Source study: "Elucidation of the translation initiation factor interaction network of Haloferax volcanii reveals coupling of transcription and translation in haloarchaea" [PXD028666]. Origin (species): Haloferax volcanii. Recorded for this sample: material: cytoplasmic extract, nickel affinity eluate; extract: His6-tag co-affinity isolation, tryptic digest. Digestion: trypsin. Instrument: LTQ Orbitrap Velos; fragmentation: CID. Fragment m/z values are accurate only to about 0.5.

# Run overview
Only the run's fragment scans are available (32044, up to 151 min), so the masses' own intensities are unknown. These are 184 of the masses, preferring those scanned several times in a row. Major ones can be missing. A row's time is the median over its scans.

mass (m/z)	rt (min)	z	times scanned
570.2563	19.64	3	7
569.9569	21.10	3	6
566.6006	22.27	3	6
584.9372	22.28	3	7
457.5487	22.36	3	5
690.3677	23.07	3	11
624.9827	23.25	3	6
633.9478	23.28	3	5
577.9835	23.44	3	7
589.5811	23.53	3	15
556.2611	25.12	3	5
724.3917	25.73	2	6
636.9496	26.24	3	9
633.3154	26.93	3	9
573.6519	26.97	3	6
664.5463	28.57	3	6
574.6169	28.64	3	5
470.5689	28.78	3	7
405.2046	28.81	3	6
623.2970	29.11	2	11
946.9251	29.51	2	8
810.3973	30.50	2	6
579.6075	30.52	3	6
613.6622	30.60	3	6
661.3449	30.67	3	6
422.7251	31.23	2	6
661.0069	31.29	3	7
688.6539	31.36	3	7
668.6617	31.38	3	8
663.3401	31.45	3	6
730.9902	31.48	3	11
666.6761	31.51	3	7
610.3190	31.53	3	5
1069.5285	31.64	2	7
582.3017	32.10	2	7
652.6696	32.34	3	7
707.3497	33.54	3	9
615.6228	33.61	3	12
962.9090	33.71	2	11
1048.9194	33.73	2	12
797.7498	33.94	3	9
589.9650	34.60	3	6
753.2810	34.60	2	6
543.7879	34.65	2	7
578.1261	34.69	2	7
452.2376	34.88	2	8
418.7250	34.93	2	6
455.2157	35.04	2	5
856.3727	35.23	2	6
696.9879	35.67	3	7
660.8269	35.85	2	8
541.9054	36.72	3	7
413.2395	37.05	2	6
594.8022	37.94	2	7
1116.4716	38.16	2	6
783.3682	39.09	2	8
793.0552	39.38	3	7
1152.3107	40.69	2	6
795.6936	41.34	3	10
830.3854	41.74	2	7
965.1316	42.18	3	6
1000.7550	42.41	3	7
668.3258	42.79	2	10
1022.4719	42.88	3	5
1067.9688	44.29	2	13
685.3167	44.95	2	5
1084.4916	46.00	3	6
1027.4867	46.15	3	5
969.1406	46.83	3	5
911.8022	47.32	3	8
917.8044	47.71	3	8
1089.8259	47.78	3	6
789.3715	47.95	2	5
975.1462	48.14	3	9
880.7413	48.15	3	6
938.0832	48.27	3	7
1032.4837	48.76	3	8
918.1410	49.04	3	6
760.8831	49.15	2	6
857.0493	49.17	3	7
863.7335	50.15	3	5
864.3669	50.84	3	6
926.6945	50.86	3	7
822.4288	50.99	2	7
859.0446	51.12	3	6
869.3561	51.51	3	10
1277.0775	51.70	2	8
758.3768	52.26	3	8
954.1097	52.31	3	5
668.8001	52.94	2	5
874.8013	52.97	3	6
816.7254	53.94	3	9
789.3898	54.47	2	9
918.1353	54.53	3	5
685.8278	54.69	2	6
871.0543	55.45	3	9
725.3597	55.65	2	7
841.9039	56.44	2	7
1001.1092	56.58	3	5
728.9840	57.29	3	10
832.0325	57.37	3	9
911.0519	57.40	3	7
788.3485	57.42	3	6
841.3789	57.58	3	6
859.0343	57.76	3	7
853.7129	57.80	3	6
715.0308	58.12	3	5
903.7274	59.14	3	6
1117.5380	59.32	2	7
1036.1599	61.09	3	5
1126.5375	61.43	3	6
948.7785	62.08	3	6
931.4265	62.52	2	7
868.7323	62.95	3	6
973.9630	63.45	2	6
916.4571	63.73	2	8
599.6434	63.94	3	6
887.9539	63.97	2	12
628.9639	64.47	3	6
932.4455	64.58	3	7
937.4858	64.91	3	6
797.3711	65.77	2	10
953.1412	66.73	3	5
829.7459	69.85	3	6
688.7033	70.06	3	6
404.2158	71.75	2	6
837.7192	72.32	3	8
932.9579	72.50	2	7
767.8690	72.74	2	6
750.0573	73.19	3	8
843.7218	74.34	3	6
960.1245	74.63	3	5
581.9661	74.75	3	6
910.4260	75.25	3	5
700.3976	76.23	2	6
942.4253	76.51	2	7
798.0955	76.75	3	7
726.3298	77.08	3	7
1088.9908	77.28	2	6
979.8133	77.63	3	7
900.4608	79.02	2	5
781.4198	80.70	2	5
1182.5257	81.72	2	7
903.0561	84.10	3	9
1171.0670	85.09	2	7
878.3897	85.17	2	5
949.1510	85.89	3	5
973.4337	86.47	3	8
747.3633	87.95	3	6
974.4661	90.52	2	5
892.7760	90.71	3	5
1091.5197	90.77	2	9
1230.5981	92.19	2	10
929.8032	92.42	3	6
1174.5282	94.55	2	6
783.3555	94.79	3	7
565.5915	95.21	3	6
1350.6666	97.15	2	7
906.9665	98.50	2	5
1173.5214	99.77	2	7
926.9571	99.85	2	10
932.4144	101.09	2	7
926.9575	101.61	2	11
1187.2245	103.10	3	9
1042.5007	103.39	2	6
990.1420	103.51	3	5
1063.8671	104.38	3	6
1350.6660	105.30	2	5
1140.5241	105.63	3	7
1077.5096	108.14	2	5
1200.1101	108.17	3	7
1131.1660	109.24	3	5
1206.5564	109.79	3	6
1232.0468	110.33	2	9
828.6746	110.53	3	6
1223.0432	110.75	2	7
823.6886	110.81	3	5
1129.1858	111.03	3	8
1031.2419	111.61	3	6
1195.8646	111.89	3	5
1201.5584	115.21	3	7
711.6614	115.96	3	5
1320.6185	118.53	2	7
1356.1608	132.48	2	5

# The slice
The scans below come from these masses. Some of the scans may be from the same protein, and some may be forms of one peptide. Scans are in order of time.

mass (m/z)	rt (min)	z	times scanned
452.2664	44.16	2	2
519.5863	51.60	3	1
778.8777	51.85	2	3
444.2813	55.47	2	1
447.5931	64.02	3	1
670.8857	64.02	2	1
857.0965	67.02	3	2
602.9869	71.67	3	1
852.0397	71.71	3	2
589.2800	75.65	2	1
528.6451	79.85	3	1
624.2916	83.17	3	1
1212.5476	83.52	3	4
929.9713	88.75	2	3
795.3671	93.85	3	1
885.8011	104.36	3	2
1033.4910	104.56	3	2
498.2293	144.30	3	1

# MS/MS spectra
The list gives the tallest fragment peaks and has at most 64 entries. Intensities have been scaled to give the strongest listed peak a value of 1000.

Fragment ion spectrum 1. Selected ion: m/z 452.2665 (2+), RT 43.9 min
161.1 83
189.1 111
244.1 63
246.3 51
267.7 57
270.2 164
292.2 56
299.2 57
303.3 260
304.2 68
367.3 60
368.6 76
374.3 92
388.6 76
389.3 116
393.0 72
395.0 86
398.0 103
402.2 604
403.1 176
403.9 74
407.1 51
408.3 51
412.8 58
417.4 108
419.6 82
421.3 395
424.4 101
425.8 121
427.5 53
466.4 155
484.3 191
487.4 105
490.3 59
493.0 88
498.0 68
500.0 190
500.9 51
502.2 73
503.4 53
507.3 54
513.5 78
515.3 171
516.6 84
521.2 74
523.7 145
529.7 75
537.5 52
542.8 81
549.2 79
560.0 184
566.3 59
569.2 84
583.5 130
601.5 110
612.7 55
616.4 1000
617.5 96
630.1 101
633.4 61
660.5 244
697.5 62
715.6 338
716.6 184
Suggested sequence: TSVTLVGAR, almost certain, 99%
Source protein: UPF0179 protein FQA18_10140 (FQA18_10140, A0A6C0UXH2)
Interpreted peaks: 246.3: y2 +AR, 303.3: y3 +G, 402.2: y4 +V, 515.3: y5 +L, 616.4: y6 +T, 715.6: y7 +V, 189.1: b2 +TS, 389.3: b4 +VT, 601.5: b6 +LV, 697.5: y7-H2O, 270.2: b3-H2O, 484.3: b5-H2O, 583.5: b6-H2O, 161.1: a2, 403.1: y4 13C, 617.5: y6 13C, 716.6: y7 13C

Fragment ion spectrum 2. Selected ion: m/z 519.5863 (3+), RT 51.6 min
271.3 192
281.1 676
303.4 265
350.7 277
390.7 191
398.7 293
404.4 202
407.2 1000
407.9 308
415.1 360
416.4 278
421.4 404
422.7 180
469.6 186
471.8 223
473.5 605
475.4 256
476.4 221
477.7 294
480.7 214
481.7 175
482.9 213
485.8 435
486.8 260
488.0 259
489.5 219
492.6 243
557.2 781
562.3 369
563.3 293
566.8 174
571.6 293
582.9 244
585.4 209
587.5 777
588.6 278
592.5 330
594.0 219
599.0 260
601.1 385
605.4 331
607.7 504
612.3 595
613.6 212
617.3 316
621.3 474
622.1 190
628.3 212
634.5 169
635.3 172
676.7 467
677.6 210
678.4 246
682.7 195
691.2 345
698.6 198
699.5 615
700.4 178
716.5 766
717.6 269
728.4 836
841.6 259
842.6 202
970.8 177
Suggested sequence: ADEHQFIENGLQR, almost certain, 99%
Source protein: Small ribosomal subunit protein uS3 (rps3, A0A8T5CAT6)
Interpreted peaks: 303.4: y2 +QR, 416.4: y3 +L, 473.5: y4 +G, 587.5: y5 +N, 716.5: y6 +E, 621.3: y10(2+), 728.4: b6, 841.6: b7 +I, 421.4: b7(2+), 485.8: b8(2+) +E, 571.6: b10(2+) +NG, 628.3: b11(2+) +L, 588.6: y5 13C, 717.6: y6 13C

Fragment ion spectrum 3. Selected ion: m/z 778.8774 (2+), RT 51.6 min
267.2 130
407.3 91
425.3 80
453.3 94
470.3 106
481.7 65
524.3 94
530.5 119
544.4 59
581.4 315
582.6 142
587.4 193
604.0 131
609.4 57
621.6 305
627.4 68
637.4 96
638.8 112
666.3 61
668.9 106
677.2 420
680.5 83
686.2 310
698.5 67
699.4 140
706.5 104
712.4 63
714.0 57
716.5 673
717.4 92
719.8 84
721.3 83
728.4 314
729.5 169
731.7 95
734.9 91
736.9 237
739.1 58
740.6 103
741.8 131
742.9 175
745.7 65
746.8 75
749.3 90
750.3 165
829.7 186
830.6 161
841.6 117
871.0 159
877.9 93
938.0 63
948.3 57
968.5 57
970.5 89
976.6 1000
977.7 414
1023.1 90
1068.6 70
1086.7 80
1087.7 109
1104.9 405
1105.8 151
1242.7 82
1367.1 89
The same neutral mass as scan 2, at another charge and at about the same time. Shared peaks include that scan's b6, b7, y5, y6 and y10(2+).
Suggested sequence: ADEHQFIENGLQR, almost certain, 99%
Source protein: Small ribosomal subunit protein uS3 (rps3, A0A8T5CAT6)
Interpreted peaks: 587.4: y5, 716.5: y6 +E, 829.7: y7 +I, 976.6: y8 +F, 1104.9: y9 +Q, 621.6: y10(2+) +H, 686.2: y11(2+) +E, 453.3: b4, 581.4: b5 +Q, 728.4: b6 +F, 841.6: b7 +I, 970.5: b8 +E, 698.5: y6-H2O, 699.4: y6-NH3, 1086.7: y9-H2O, 1087.7: y9-NH3, 677.2: y11-H2O(2+), 425.3: a4, 582.6: b5 13C, 717.4: y6 13C, 729.5: b6 13C, 977.7: y8 13C, 1105.8: y9 13C

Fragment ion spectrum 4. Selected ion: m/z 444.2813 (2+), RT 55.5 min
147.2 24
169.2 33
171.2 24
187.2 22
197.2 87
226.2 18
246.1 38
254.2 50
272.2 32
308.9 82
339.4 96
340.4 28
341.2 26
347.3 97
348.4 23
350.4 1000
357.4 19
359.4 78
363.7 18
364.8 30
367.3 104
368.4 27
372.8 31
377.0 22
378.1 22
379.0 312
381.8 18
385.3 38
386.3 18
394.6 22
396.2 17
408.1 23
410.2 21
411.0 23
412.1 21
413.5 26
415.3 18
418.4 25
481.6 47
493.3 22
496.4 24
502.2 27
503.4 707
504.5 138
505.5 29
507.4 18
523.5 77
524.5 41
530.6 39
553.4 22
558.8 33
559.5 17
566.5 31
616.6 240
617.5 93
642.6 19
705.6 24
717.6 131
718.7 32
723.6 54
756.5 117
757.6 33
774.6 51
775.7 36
Suggested sequence: LGTIGVTVK, almost certain, 99%
Source protein: Small ribosomal subunit protein uS3 (rps3, A0A8T5CAT6)
Interpreted peaks: 147.2: y1 +K, 347.3: y3 +TV, 503.4: y5 +GV, 616.6: y6 +I, 308.9: y6(2+), 717.6: y7 +T, 774.6: y8 +G, 171.2: b2 +LG, 272.2: b3 +T, 385.3: b4 +I, 350.4: y7-H2O(2+), 756.5: y8-H2O, 379.0: y8-H2O(2+), 367.3: b4-H2O, 523.5: b6-H2O, 723.6: b8-H2O, 368.4: b4-H2O 13C, 504.5: y5 13C, 617.5: y6 13C, 718.7: y7 13C

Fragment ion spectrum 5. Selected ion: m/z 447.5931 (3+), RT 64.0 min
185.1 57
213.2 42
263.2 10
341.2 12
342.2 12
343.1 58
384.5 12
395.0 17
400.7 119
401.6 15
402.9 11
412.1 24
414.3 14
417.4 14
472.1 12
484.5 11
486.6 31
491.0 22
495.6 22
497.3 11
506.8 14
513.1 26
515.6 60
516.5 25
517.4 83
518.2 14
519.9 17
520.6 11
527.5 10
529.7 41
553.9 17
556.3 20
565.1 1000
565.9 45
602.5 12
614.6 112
Suggested sequence: IVADRLANALER, almost certain, 99%
Source protein: Small ribosomal subunit protein uS3 (rps3, A0A8T5CAT6)
Interpreted peaks: 565.1: y10(2+), 614.6: y11(2+) +V, 213.2: b2 +IV, 185.1: a2

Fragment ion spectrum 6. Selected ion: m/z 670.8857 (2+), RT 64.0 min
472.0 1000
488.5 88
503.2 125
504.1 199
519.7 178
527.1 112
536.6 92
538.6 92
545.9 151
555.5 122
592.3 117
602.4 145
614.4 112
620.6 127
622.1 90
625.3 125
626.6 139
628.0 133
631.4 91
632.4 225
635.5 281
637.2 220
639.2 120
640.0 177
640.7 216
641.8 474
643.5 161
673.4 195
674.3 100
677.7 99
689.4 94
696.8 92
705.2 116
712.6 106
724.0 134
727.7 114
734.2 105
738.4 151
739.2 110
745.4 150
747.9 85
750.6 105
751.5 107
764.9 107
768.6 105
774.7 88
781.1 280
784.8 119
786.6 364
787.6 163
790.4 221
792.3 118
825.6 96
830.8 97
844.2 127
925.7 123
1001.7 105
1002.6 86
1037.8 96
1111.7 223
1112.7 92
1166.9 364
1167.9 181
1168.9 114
Suggested sequence: IVADRLANALER, almost certain, 99%
Source protein: Small ribosomal subunit protein uS3 (rps3, A0A8T5CAT6)
Interpreted peaks: 488.5: y4, 602.4: y5 +N, 673.4: y6 +A, 786.6: y7 +L, 472.0: y8(2+) +R, 555.5: b5, 1037.8: b10, 1166.9: b11 +E, 674.3: y6 13C, 787.6: y7 13C, 1167.9: b11 13C

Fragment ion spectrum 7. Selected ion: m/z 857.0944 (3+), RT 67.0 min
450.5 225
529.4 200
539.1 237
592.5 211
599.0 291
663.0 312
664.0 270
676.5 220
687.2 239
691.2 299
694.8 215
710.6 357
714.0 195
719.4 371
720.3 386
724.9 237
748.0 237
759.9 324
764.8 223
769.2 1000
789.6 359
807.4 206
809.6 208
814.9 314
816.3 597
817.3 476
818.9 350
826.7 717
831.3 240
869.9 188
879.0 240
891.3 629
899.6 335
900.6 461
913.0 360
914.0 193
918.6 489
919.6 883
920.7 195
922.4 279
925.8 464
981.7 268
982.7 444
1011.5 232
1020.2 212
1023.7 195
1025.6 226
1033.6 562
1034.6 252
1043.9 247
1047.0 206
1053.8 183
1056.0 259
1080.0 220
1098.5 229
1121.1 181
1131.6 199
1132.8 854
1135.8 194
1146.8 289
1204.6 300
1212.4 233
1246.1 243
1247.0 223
Suggested sequence: GYIKHNGEPAQEIVDEGQGVAVMK, almost certain, 99%
Source protein: Small ribosomal subunit protein uS3 (rps3, A0A8T5CAT6)
Interpreted peaks: 789.6: y8, 918.6: y9 +E, 1033.6: y10 +D, 1132.8: y11 +V, 900.6: y17(2+), 899.6: b8, 450.5: b8(2+), 663.0: b12(2+), 719.4: b13(2+) +I, 769.2: b14(2+) +V, 826.7: b15(2+) +D, 891.3: b16(2+) +E, 919.6: b17(2+) +G, 1146.8: b22(2+), 1212.4: b23(2+) +M, 529.4: y5-H2O, 1034.6: y10 13C

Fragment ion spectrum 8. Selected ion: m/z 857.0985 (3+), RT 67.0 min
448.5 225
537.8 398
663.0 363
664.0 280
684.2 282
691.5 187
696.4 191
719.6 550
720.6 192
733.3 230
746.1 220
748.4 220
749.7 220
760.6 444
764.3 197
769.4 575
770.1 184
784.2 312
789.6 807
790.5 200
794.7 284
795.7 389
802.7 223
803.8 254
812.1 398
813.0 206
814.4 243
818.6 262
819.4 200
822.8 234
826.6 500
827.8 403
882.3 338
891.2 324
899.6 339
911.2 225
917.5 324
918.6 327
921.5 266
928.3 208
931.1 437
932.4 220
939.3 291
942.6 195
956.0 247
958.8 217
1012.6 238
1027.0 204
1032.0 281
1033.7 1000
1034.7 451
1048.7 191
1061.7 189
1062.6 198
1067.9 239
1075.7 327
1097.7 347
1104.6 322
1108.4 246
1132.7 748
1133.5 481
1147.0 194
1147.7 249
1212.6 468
Same precursor as scan 7 and at about the same time. Recurring here: scan 7's b15(2+), b16(2+), b22(2+), b23(2+), y8, y9, y10 and y11.
Suggested sequence: GYIKHNGEPAQEIVDEGQGVAVMK, highly likely, 90%
Source protein: Small ribosomal subunit protein uS3 (rps3, A0A8T5CAT6)
Interpreted peaks: 448.5: y4, 789.6: y8, 918.6: y9 +E, 1033.7: y10 +D, 1132.7: y11 +V, 784.2: y22(3+), 899.6: b8, 663.0: b12(2+), 719.6: b13(2+) +I, 826.6: b15(2+) +VD, 891.2: b16(2+) +E, 1061.7: b20(2+), 1147.0: b22(2+) +AV, 1212.6: b23(2+) +M, 696.4: b6-NH3, 790.5: y8 13C, 1034.7: y10 13C, 1133.5: y11 13C

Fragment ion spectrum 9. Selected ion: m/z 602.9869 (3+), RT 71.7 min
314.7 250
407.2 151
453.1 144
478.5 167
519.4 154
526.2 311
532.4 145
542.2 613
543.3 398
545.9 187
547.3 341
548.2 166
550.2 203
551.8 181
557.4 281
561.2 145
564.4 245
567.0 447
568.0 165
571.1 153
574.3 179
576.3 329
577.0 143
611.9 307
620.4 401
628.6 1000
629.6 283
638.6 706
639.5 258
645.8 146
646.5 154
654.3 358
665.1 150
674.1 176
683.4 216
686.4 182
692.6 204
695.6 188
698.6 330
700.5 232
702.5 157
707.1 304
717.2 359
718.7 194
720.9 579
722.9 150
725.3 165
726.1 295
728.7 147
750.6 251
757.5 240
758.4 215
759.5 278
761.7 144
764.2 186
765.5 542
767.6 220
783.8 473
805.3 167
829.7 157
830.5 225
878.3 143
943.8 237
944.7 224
Suggested sequence: LKDPALPEDAEPGDVIK, highly likely, 95%
Source protein: DNA-directed RNA polymerase subunit Rpo5 (rpo5, A0A558GCC6)
Interpreted peaks: 628.6: y6, 757.5: y7 +E, 726.1: y14(2+), 783.8: y15(2+) +D, 526.2: b10(2+), 620.4: b6-H2O, 638.6: b6 or b12(2+), 629.6: y6 13C

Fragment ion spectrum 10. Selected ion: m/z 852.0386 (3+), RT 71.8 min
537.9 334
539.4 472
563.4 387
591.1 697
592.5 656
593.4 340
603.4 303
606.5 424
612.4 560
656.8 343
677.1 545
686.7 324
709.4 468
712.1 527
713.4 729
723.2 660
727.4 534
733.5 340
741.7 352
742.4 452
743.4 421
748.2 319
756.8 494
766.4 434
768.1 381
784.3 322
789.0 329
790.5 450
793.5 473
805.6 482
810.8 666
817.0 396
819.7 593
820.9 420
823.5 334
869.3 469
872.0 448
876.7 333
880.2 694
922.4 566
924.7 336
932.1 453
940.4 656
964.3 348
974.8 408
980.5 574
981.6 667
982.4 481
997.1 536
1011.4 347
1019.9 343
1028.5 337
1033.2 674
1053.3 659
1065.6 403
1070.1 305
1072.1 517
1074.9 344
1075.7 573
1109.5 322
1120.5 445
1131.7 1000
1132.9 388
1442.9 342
Suggested sequence: none found

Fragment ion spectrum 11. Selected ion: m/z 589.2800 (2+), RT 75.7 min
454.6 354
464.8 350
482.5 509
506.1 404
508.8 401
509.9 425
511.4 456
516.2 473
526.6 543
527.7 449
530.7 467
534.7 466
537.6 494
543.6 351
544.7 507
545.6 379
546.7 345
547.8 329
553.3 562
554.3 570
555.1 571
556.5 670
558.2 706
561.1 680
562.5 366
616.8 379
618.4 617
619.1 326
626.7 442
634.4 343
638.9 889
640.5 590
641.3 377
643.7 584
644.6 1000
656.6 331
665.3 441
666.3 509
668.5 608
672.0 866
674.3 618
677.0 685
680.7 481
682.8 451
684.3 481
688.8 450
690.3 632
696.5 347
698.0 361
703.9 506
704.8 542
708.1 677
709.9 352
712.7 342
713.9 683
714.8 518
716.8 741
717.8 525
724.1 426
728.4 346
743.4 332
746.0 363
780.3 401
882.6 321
Suggested sequence: unknown

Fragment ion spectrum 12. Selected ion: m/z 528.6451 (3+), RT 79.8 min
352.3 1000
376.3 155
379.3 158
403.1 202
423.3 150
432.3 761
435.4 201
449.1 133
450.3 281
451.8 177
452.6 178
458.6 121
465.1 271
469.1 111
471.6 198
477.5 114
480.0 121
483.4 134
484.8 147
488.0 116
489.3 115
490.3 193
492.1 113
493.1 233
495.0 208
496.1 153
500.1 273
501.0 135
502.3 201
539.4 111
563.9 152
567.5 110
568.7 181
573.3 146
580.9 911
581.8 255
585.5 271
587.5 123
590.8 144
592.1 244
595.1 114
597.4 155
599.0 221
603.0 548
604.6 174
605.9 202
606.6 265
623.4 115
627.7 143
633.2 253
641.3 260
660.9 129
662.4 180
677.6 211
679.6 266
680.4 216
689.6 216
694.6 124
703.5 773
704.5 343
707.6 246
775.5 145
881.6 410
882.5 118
Suggested sequence: VAIKGPLTTPVGAGFR, more likely than not, 75%; or something unlisted, less likely, 25%
Source protein: Isocitrate dehydrogenase [NADP] (icd, D4GU92), if the peptide is right
Interpreted peaks: 379.3: y3 +GFR, 450.3: y4 +A, 703.5: y7 +PVG, 352.3: y7(2+), 403.1: y8(2+) +T, 707.6: y14(2+), 679.6: b7, 881.6: b9 +TT, 539.4: b11(2+) +PV, 489.3: y5-H2O, 432.3: y4-H2O or b9-H2O(2+), 704.5: y7 13C, 882.5: b9 13C

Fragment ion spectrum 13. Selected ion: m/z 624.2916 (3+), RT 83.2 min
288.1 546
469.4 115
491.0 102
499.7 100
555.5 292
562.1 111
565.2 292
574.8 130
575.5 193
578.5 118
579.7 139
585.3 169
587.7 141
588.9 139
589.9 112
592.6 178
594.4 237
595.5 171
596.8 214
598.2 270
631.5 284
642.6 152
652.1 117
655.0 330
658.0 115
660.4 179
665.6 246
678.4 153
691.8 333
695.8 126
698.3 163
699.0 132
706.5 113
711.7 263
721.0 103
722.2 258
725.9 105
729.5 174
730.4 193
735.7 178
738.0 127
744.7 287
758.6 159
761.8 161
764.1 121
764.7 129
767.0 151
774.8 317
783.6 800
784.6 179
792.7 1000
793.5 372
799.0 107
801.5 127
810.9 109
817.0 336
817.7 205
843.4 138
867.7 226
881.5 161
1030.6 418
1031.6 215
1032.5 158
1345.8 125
Suggested sequence: HTTSDSTMEHIIDDLR, more likely than not, 80%; or something unlisted, less likely, 20%
Source protein: Cell division protein SepF (sepF, D4H018), if the peptide is right
Interpreted peaks: 288.1: y2 +LR, 631.5: y5 +IDD, 881.5: y7 +HI, 665.6: y11(2+), 817.0: y14(2+) +TSD, 867.7: y15(2+) +T, 730.4: b7, 792.7: b14(2+), 843.4: b8-H2O, 555.5: b10-H2O(2+), 725.9: b13-H2O(2+), 783.6: b14-H2O(2+)

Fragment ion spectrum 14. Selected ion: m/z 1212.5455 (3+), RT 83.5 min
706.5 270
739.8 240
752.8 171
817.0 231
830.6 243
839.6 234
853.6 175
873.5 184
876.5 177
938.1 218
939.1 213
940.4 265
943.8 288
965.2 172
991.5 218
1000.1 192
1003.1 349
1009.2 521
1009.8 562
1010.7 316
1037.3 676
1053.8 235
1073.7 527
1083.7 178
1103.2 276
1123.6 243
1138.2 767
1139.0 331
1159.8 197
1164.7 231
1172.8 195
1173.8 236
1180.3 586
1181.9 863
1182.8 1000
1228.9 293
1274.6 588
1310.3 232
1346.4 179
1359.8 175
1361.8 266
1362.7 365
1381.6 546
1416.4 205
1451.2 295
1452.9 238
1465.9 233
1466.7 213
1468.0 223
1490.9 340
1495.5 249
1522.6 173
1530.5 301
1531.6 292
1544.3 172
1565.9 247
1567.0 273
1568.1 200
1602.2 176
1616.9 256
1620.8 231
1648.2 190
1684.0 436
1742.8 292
Suggested sequence: ATVPGAKPLHEEESEGAAELEESPADDAVEAADETA, highly likely, 90%
Source protein: Cox cluster protein (FQA18_11655, A0A558G9N9)
Interpreted peaks: 706.5: y7, 876.5: y9 +AV, 991.5: y10 +D, 1274.6: y13 +PAD, 1361.8: y14 +S, 1490.9: y15 +E, 1359.8: b13, 817.0: b16(2+) +SEG, 1009.2: b20(2+), 1073.7: b21(2+) +E, 1138.2: b22(2+) +E, 1181.9: b23(2+) +S, 1416.4: b28(2+), 1465.9: b29(2+) +V, 1530.5: b30(2+) +E, 1565.9: b31(2+) +A, 1083.7: b11-H2O, 943.8: b19-H2O(2+), 1000.1: b20-H2O(2+), 1172.8: b23-H2O(2+)

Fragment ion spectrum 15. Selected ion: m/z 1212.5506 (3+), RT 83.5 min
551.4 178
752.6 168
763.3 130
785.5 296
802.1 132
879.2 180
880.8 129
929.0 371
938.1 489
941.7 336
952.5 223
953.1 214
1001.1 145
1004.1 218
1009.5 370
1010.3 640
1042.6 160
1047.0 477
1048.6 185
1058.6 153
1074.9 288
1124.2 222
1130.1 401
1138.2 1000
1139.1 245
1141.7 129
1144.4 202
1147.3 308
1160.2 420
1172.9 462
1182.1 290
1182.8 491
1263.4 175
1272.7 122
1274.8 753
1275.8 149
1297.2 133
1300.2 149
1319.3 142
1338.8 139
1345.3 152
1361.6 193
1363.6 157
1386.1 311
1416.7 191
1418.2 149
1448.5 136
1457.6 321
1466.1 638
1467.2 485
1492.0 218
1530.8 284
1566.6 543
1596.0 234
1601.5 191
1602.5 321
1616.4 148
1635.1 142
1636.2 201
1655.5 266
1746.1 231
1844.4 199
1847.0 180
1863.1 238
The same precursor as scan 14 and at about the same time. Shared peaks include scan 14's b22(2+), b29(2+), y13 and y14.
Suggested sequence: ATVPGAKPLHEEESEGAAELEESPADDAVEAADETA, about even, 60%; or ISDKVLFGSDYPMVAPDDWLDDFENLDFDEK, less likely, 15%; or something unlisted, less likely, 25%
More than one peptide fits the precursor and some of the fragments.
Source protein: Cox cluster protein (FQA18_11655, A0A558G9N9), if the peptide is right
Interpreted peaks for the leading candidate: 1274.8: y13, 1361.6: y14 +S, 1457.6: y28(2+), 551.4: b11(2+), 952.5: b19(2+), 1138.2: b22(2+) +LEE, 1466.1: b29(2+), 1601.5: b32(2+) +EAA, 1275.8: y13 13C

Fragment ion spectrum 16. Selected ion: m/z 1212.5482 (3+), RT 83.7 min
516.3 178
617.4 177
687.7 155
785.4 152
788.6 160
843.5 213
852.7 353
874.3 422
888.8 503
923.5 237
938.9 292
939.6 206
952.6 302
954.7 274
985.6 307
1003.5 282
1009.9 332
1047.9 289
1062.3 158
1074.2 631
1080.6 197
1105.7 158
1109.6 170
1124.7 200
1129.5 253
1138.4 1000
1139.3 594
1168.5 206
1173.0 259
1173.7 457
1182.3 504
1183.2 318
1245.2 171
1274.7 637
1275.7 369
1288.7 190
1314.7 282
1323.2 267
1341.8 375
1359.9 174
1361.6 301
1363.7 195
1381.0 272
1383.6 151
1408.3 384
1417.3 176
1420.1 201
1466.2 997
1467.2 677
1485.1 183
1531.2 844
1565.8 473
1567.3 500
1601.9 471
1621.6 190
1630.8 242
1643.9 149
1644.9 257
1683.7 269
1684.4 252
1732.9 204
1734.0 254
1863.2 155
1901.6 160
Same precursor as scan 14 and at about the same time. Recurring here: scan 14's b13, b22(2+), b29(2+), b31(2+), y13 and y14.
Suggested sequence: ATVPGAKPLHEEESEGAAELEESPADDAVEAADETA, highly likely, 90%
Source protein: Cox cluster protein (FQA18_11655, A0A558G9N9)
Interpreted peaks: 1274.7: y13, 1361.6: y14 +S, 1359.9: b13, 788.6: b15(2+) +SE, 852.7: b17(2+) +GA, 952.6: b19(2+) +AE, 1138.4: b22(2+) +LEE, 1323.2: b26(2+), 1381.0: b27(2+) +D, 1466.2: b29(2+) +AV, 1565.8: b31(2+) +EA, 1341.8: b13-H2O, 1275.7: y13 13C

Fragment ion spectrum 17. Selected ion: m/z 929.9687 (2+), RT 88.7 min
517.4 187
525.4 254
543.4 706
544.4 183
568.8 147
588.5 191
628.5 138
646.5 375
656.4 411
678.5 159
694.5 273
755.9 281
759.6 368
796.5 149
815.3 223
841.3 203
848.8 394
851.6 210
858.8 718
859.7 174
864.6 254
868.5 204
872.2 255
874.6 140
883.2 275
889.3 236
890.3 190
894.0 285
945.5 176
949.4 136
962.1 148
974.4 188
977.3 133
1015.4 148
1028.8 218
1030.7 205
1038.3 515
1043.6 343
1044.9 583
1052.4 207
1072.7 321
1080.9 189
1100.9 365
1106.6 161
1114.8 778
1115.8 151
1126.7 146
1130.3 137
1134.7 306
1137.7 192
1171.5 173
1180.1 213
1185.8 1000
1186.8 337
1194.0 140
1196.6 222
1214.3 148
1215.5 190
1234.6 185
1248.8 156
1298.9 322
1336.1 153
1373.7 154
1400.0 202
Suggested sequence: none found

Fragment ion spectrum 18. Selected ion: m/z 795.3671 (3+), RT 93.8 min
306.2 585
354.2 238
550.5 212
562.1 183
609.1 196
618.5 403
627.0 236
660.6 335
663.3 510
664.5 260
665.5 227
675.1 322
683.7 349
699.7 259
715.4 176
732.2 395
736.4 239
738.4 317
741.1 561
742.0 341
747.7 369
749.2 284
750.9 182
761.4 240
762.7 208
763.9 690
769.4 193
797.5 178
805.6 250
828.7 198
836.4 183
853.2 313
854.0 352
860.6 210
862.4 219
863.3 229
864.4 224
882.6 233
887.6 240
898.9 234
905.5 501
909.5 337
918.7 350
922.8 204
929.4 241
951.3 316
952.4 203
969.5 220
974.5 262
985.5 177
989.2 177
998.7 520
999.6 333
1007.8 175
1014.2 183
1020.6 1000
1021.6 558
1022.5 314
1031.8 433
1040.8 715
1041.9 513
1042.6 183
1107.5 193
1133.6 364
Suggested sequence: unknown

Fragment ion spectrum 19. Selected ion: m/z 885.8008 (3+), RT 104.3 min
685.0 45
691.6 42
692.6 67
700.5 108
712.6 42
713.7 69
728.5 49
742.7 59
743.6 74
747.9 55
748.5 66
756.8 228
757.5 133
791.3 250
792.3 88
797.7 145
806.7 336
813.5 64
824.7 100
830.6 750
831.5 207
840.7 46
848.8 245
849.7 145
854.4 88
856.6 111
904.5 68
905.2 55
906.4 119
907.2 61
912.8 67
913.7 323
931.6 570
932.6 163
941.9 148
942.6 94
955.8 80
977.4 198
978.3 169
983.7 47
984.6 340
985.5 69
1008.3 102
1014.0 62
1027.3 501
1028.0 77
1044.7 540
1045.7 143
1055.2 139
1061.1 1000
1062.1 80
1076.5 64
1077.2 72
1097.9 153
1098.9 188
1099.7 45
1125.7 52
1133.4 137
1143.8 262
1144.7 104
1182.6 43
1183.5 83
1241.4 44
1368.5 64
Suggested sequence: EVDGDIVQKGDDQIVITPTGISISR, almost certain, 99%
Source protein: Cell division protein SepF (sepF, D4H018)
Interpreted peaks: 830.6: y8, 931.6: y9 +T, 1044.7: y10 +I, 1143.8: y11 +V, 728.5: b7, 856.6: b8 +Q, 984.6: b9 +K, 756.8: b14(2+), 806.7: b15(2+) +V, 913.7: b17(2+) +IT, 1097.9: b21(2+), 1241.4: b24(2+) +SIS, 1125.7: y11-H2O, 797.7: b15-H2O(2+), 904.5: b17-H2O(2+), 700.5: b13(2+) or a7, 831.5: y8 13C, 932.6: y9 13C, 985.5: b9 13C, 1045.7: y10 13C, 1144.7: y11 13C

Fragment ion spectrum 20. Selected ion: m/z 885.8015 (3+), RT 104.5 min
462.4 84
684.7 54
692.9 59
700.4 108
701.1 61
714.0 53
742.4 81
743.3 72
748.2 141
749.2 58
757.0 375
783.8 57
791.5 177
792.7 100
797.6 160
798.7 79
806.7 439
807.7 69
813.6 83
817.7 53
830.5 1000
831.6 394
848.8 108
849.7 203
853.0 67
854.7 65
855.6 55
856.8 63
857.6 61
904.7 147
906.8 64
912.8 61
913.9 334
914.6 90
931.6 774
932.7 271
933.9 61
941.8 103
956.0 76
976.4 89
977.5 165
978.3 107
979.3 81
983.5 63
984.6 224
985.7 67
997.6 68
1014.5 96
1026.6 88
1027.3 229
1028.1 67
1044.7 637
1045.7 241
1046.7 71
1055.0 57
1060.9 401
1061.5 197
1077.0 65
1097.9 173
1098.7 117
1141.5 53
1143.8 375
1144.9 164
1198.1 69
Same precursor as scan 19 and at about the same time. Recurring here: that scan's b14(2+), b15(2+), b17(2+), b21(2+), y8, y9, y10 and y11.
Suggested sequence: EVDGDIVQKGDDQIVITPTGISISR, almost certain, 99%
Source protein: Cell division protein SepF (sepF, D4H018)
Interpreted peaks: 462.4: y4, 830.5: y8, 931.6: y9 +T, 1044.7: y10 +I, 1143.8: y11 +V, 1014.5: y19(2+), 984.6: b9, 700.4: b13(2+), 757.0: b14(2+) +I, 806.7: b15(2+) +V, 913.9: b17(2+) +IT, 1097.9: b21(2+), 813.6: y8-NH3, 914.6: y9-NH3, 748.2: b14-H2O(2+), 797.6: b15-H2O(2+), 904.7: b17-H2O(2+), 831.6: y8 13C, 932.7: y9 13C, 985.7: b9 13C, 1045.7: y10 13C, 1144.9: y11 13C

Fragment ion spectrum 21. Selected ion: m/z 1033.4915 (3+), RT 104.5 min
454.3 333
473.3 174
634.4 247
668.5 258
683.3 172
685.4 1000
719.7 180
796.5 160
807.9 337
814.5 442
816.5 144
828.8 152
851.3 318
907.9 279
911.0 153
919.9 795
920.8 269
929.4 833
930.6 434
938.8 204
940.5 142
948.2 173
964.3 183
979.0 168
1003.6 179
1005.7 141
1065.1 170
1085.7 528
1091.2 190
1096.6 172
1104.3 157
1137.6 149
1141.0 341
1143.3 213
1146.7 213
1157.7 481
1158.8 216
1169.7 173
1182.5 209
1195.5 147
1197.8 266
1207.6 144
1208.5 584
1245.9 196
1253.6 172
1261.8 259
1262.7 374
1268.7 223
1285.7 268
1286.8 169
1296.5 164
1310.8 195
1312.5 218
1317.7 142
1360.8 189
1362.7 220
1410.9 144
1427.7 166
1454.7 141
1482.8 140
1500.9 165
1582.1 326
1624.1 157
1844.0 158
Suggested sequence: ELEERFNLDDPQIDVQEVDEPDLNAR, highly likely, 90%
Source protein: Small ribosomal subunit protein uS3 (rps3, A0A8T5CAT6)
Interpreted peaks: 473.3: y4, 685.4: y6 +PD, 814.5: y7 +E, 929.4: y8 +D, 1157.7: y10 +EV, 1285.7: y11 +Q, 919.9: y16(2+), 1091.2: y19(2+) +LDD, 1146.7: b9, 1261.8: b10 +D, 907.9: b15(2+), 1085.7: b18(2+) +QEV, 1143.3: b19(2+) +D, 1207.6: b20(2+) +E, 668.5: y6-NH3, 796.5: y7-H2O, 1268.7: y11-NH3, 1482.8: y13-NH3, 1003.6: a8, 930.6: y8 13C, 1158.8: y10 13C, 1286.8: y11 13C

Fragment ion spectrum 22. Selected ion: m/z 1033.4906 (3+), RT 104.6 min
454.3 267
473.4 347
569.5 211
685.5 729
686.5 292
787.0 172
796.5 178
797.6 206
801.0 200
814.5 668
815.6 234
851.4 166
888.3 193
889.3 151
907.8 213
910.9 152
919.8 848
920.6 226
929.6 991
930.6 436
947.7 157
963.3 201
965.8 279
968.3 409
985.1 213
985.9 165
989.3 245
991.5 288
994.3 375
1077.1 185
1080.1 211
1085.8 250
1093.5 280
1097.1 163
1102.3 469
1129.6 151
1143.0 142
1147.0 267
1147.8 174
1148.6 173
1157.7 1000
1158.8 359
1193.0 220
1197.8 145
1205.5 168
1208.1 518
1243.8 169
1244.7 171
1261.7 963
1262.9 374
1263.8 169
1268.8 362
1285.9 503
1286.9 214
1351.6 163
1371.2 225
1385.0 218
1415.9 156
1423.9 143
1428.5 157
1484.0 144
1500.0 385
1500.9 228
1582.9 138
The same precursor as scan 21 and at about the same time. Recurring here: scan 21's b18(2+), y4, y6, y7, y8, y10, y11 and y16(2+).
Suggested sequence: ELEERFNLDDPQIDVQEVDEPDLNAR, highly likely, 90%
Source protein: Small ribosomal subunit protein uS3 (rps3, A0A8T5CAT6)
Interpreted peaks: 473.4: y4, 685.5: y6 +PD, 814.5: y7 +E, 929.6: y8 +D, 1157.7: y10 +EV, 1285.9: y11 +Q, 1385.0: y12 +V, 1500.0: y13 +D, 919.8: y16(2+) +PQI, 1261.7: b10, 907.8: b15(2+), 1085.8: b18(2+) +QEV, 796.5: y7-H2O, 797.6: y7-NH3, 1129.6: b9-NH3, 1243.8: b10-H2O, 1244.7: b10-NH3, 686.5: y6 13C, 815.6: y7 13C, 930.6: y8 13C, 1158.8: y10 13C, 1262.9: b10 13C, 1286.9: y11 13C, 1500.9: y13 13C

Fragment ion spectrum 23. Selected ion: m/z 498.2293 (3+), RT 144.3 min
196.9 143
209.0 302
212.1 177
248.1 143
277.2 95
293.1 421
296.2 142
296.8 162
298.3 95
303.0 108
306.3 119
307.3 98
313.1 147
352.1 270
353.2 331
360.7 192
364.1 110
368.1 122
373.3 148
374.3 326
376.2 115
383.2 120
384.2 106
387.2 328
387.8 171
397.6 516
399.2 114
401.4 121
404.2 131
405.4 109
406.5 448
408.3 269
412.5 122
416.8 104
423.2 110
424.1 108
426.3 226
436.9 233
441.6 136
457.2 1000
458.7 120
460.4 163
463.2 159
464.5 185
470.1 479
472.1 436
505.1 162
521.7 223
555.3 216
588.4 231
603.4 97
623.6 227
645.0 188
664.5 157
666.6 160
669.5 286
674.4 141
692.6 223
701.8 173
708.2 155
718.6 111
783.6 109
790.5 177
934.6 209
Suggested sequence: unknown

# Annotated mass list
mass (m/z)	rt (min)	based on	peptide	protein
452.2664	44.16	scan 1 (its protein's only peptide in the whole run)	TSVTLVGAR	UPF0179 protein FQA18_10140 (A0A6C0UXH2) (rests on one peptide)
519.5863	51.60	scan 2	ADEHQFIENGLQR	rps3
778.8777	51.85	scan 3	ADEHQFIENGLQR	rps3
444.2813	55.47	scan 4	LGTIGVTVK	rps3
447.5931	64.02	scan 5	IVADRLANALER	rps3
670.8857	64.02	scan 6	IVADRLANALER	rps3
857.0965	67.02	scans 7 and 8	GYIKHNGEPAQEIVDEGQGVAVMK	rps3
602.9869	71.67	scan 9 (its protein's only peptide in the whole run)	LKDPALPEDAEPGDVIK	rpo5 (rests on one peptide)
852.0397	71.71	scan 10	not assigned	-
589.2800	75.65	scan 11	not assigned	-
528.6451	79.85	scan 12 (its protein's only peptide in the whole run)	VAIKGPLTTPVGAGFR (uncertain)	icd, if the peptide is right (rests on one peptide)
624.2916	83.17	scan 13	HTTSDSTMEHIIDDLR (uncertain)	sepF, if the peptide is right
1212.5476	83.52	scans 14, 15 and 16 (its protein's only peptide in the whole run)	ATVPGAKPLHEEESEGAAELEESPADDAVEAADETA	Cox cluster protein (A0A558G9N9) (rests on one peptide)
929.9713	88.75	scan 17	not assigned	-
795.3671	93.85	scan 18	not assigned	-
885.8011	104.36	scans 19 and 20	EVDGDIVQKGDDQIVITPTGISISR	sepF
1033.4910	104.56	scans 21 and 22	ELEERFNLDDPQIDVQEVDEPDLNAR	rps3
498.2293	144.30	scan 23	not assigned	-

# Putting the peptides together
- Scans 2, 3, 4, 5, 6, 7, 8, 21 and 22: 5 peptides of Small ribosomal subunit protein uS3 (rps3, A0A8T5CAT6). These scans cover residues 2-14, 68-105 and 149-181 of its 304 residues.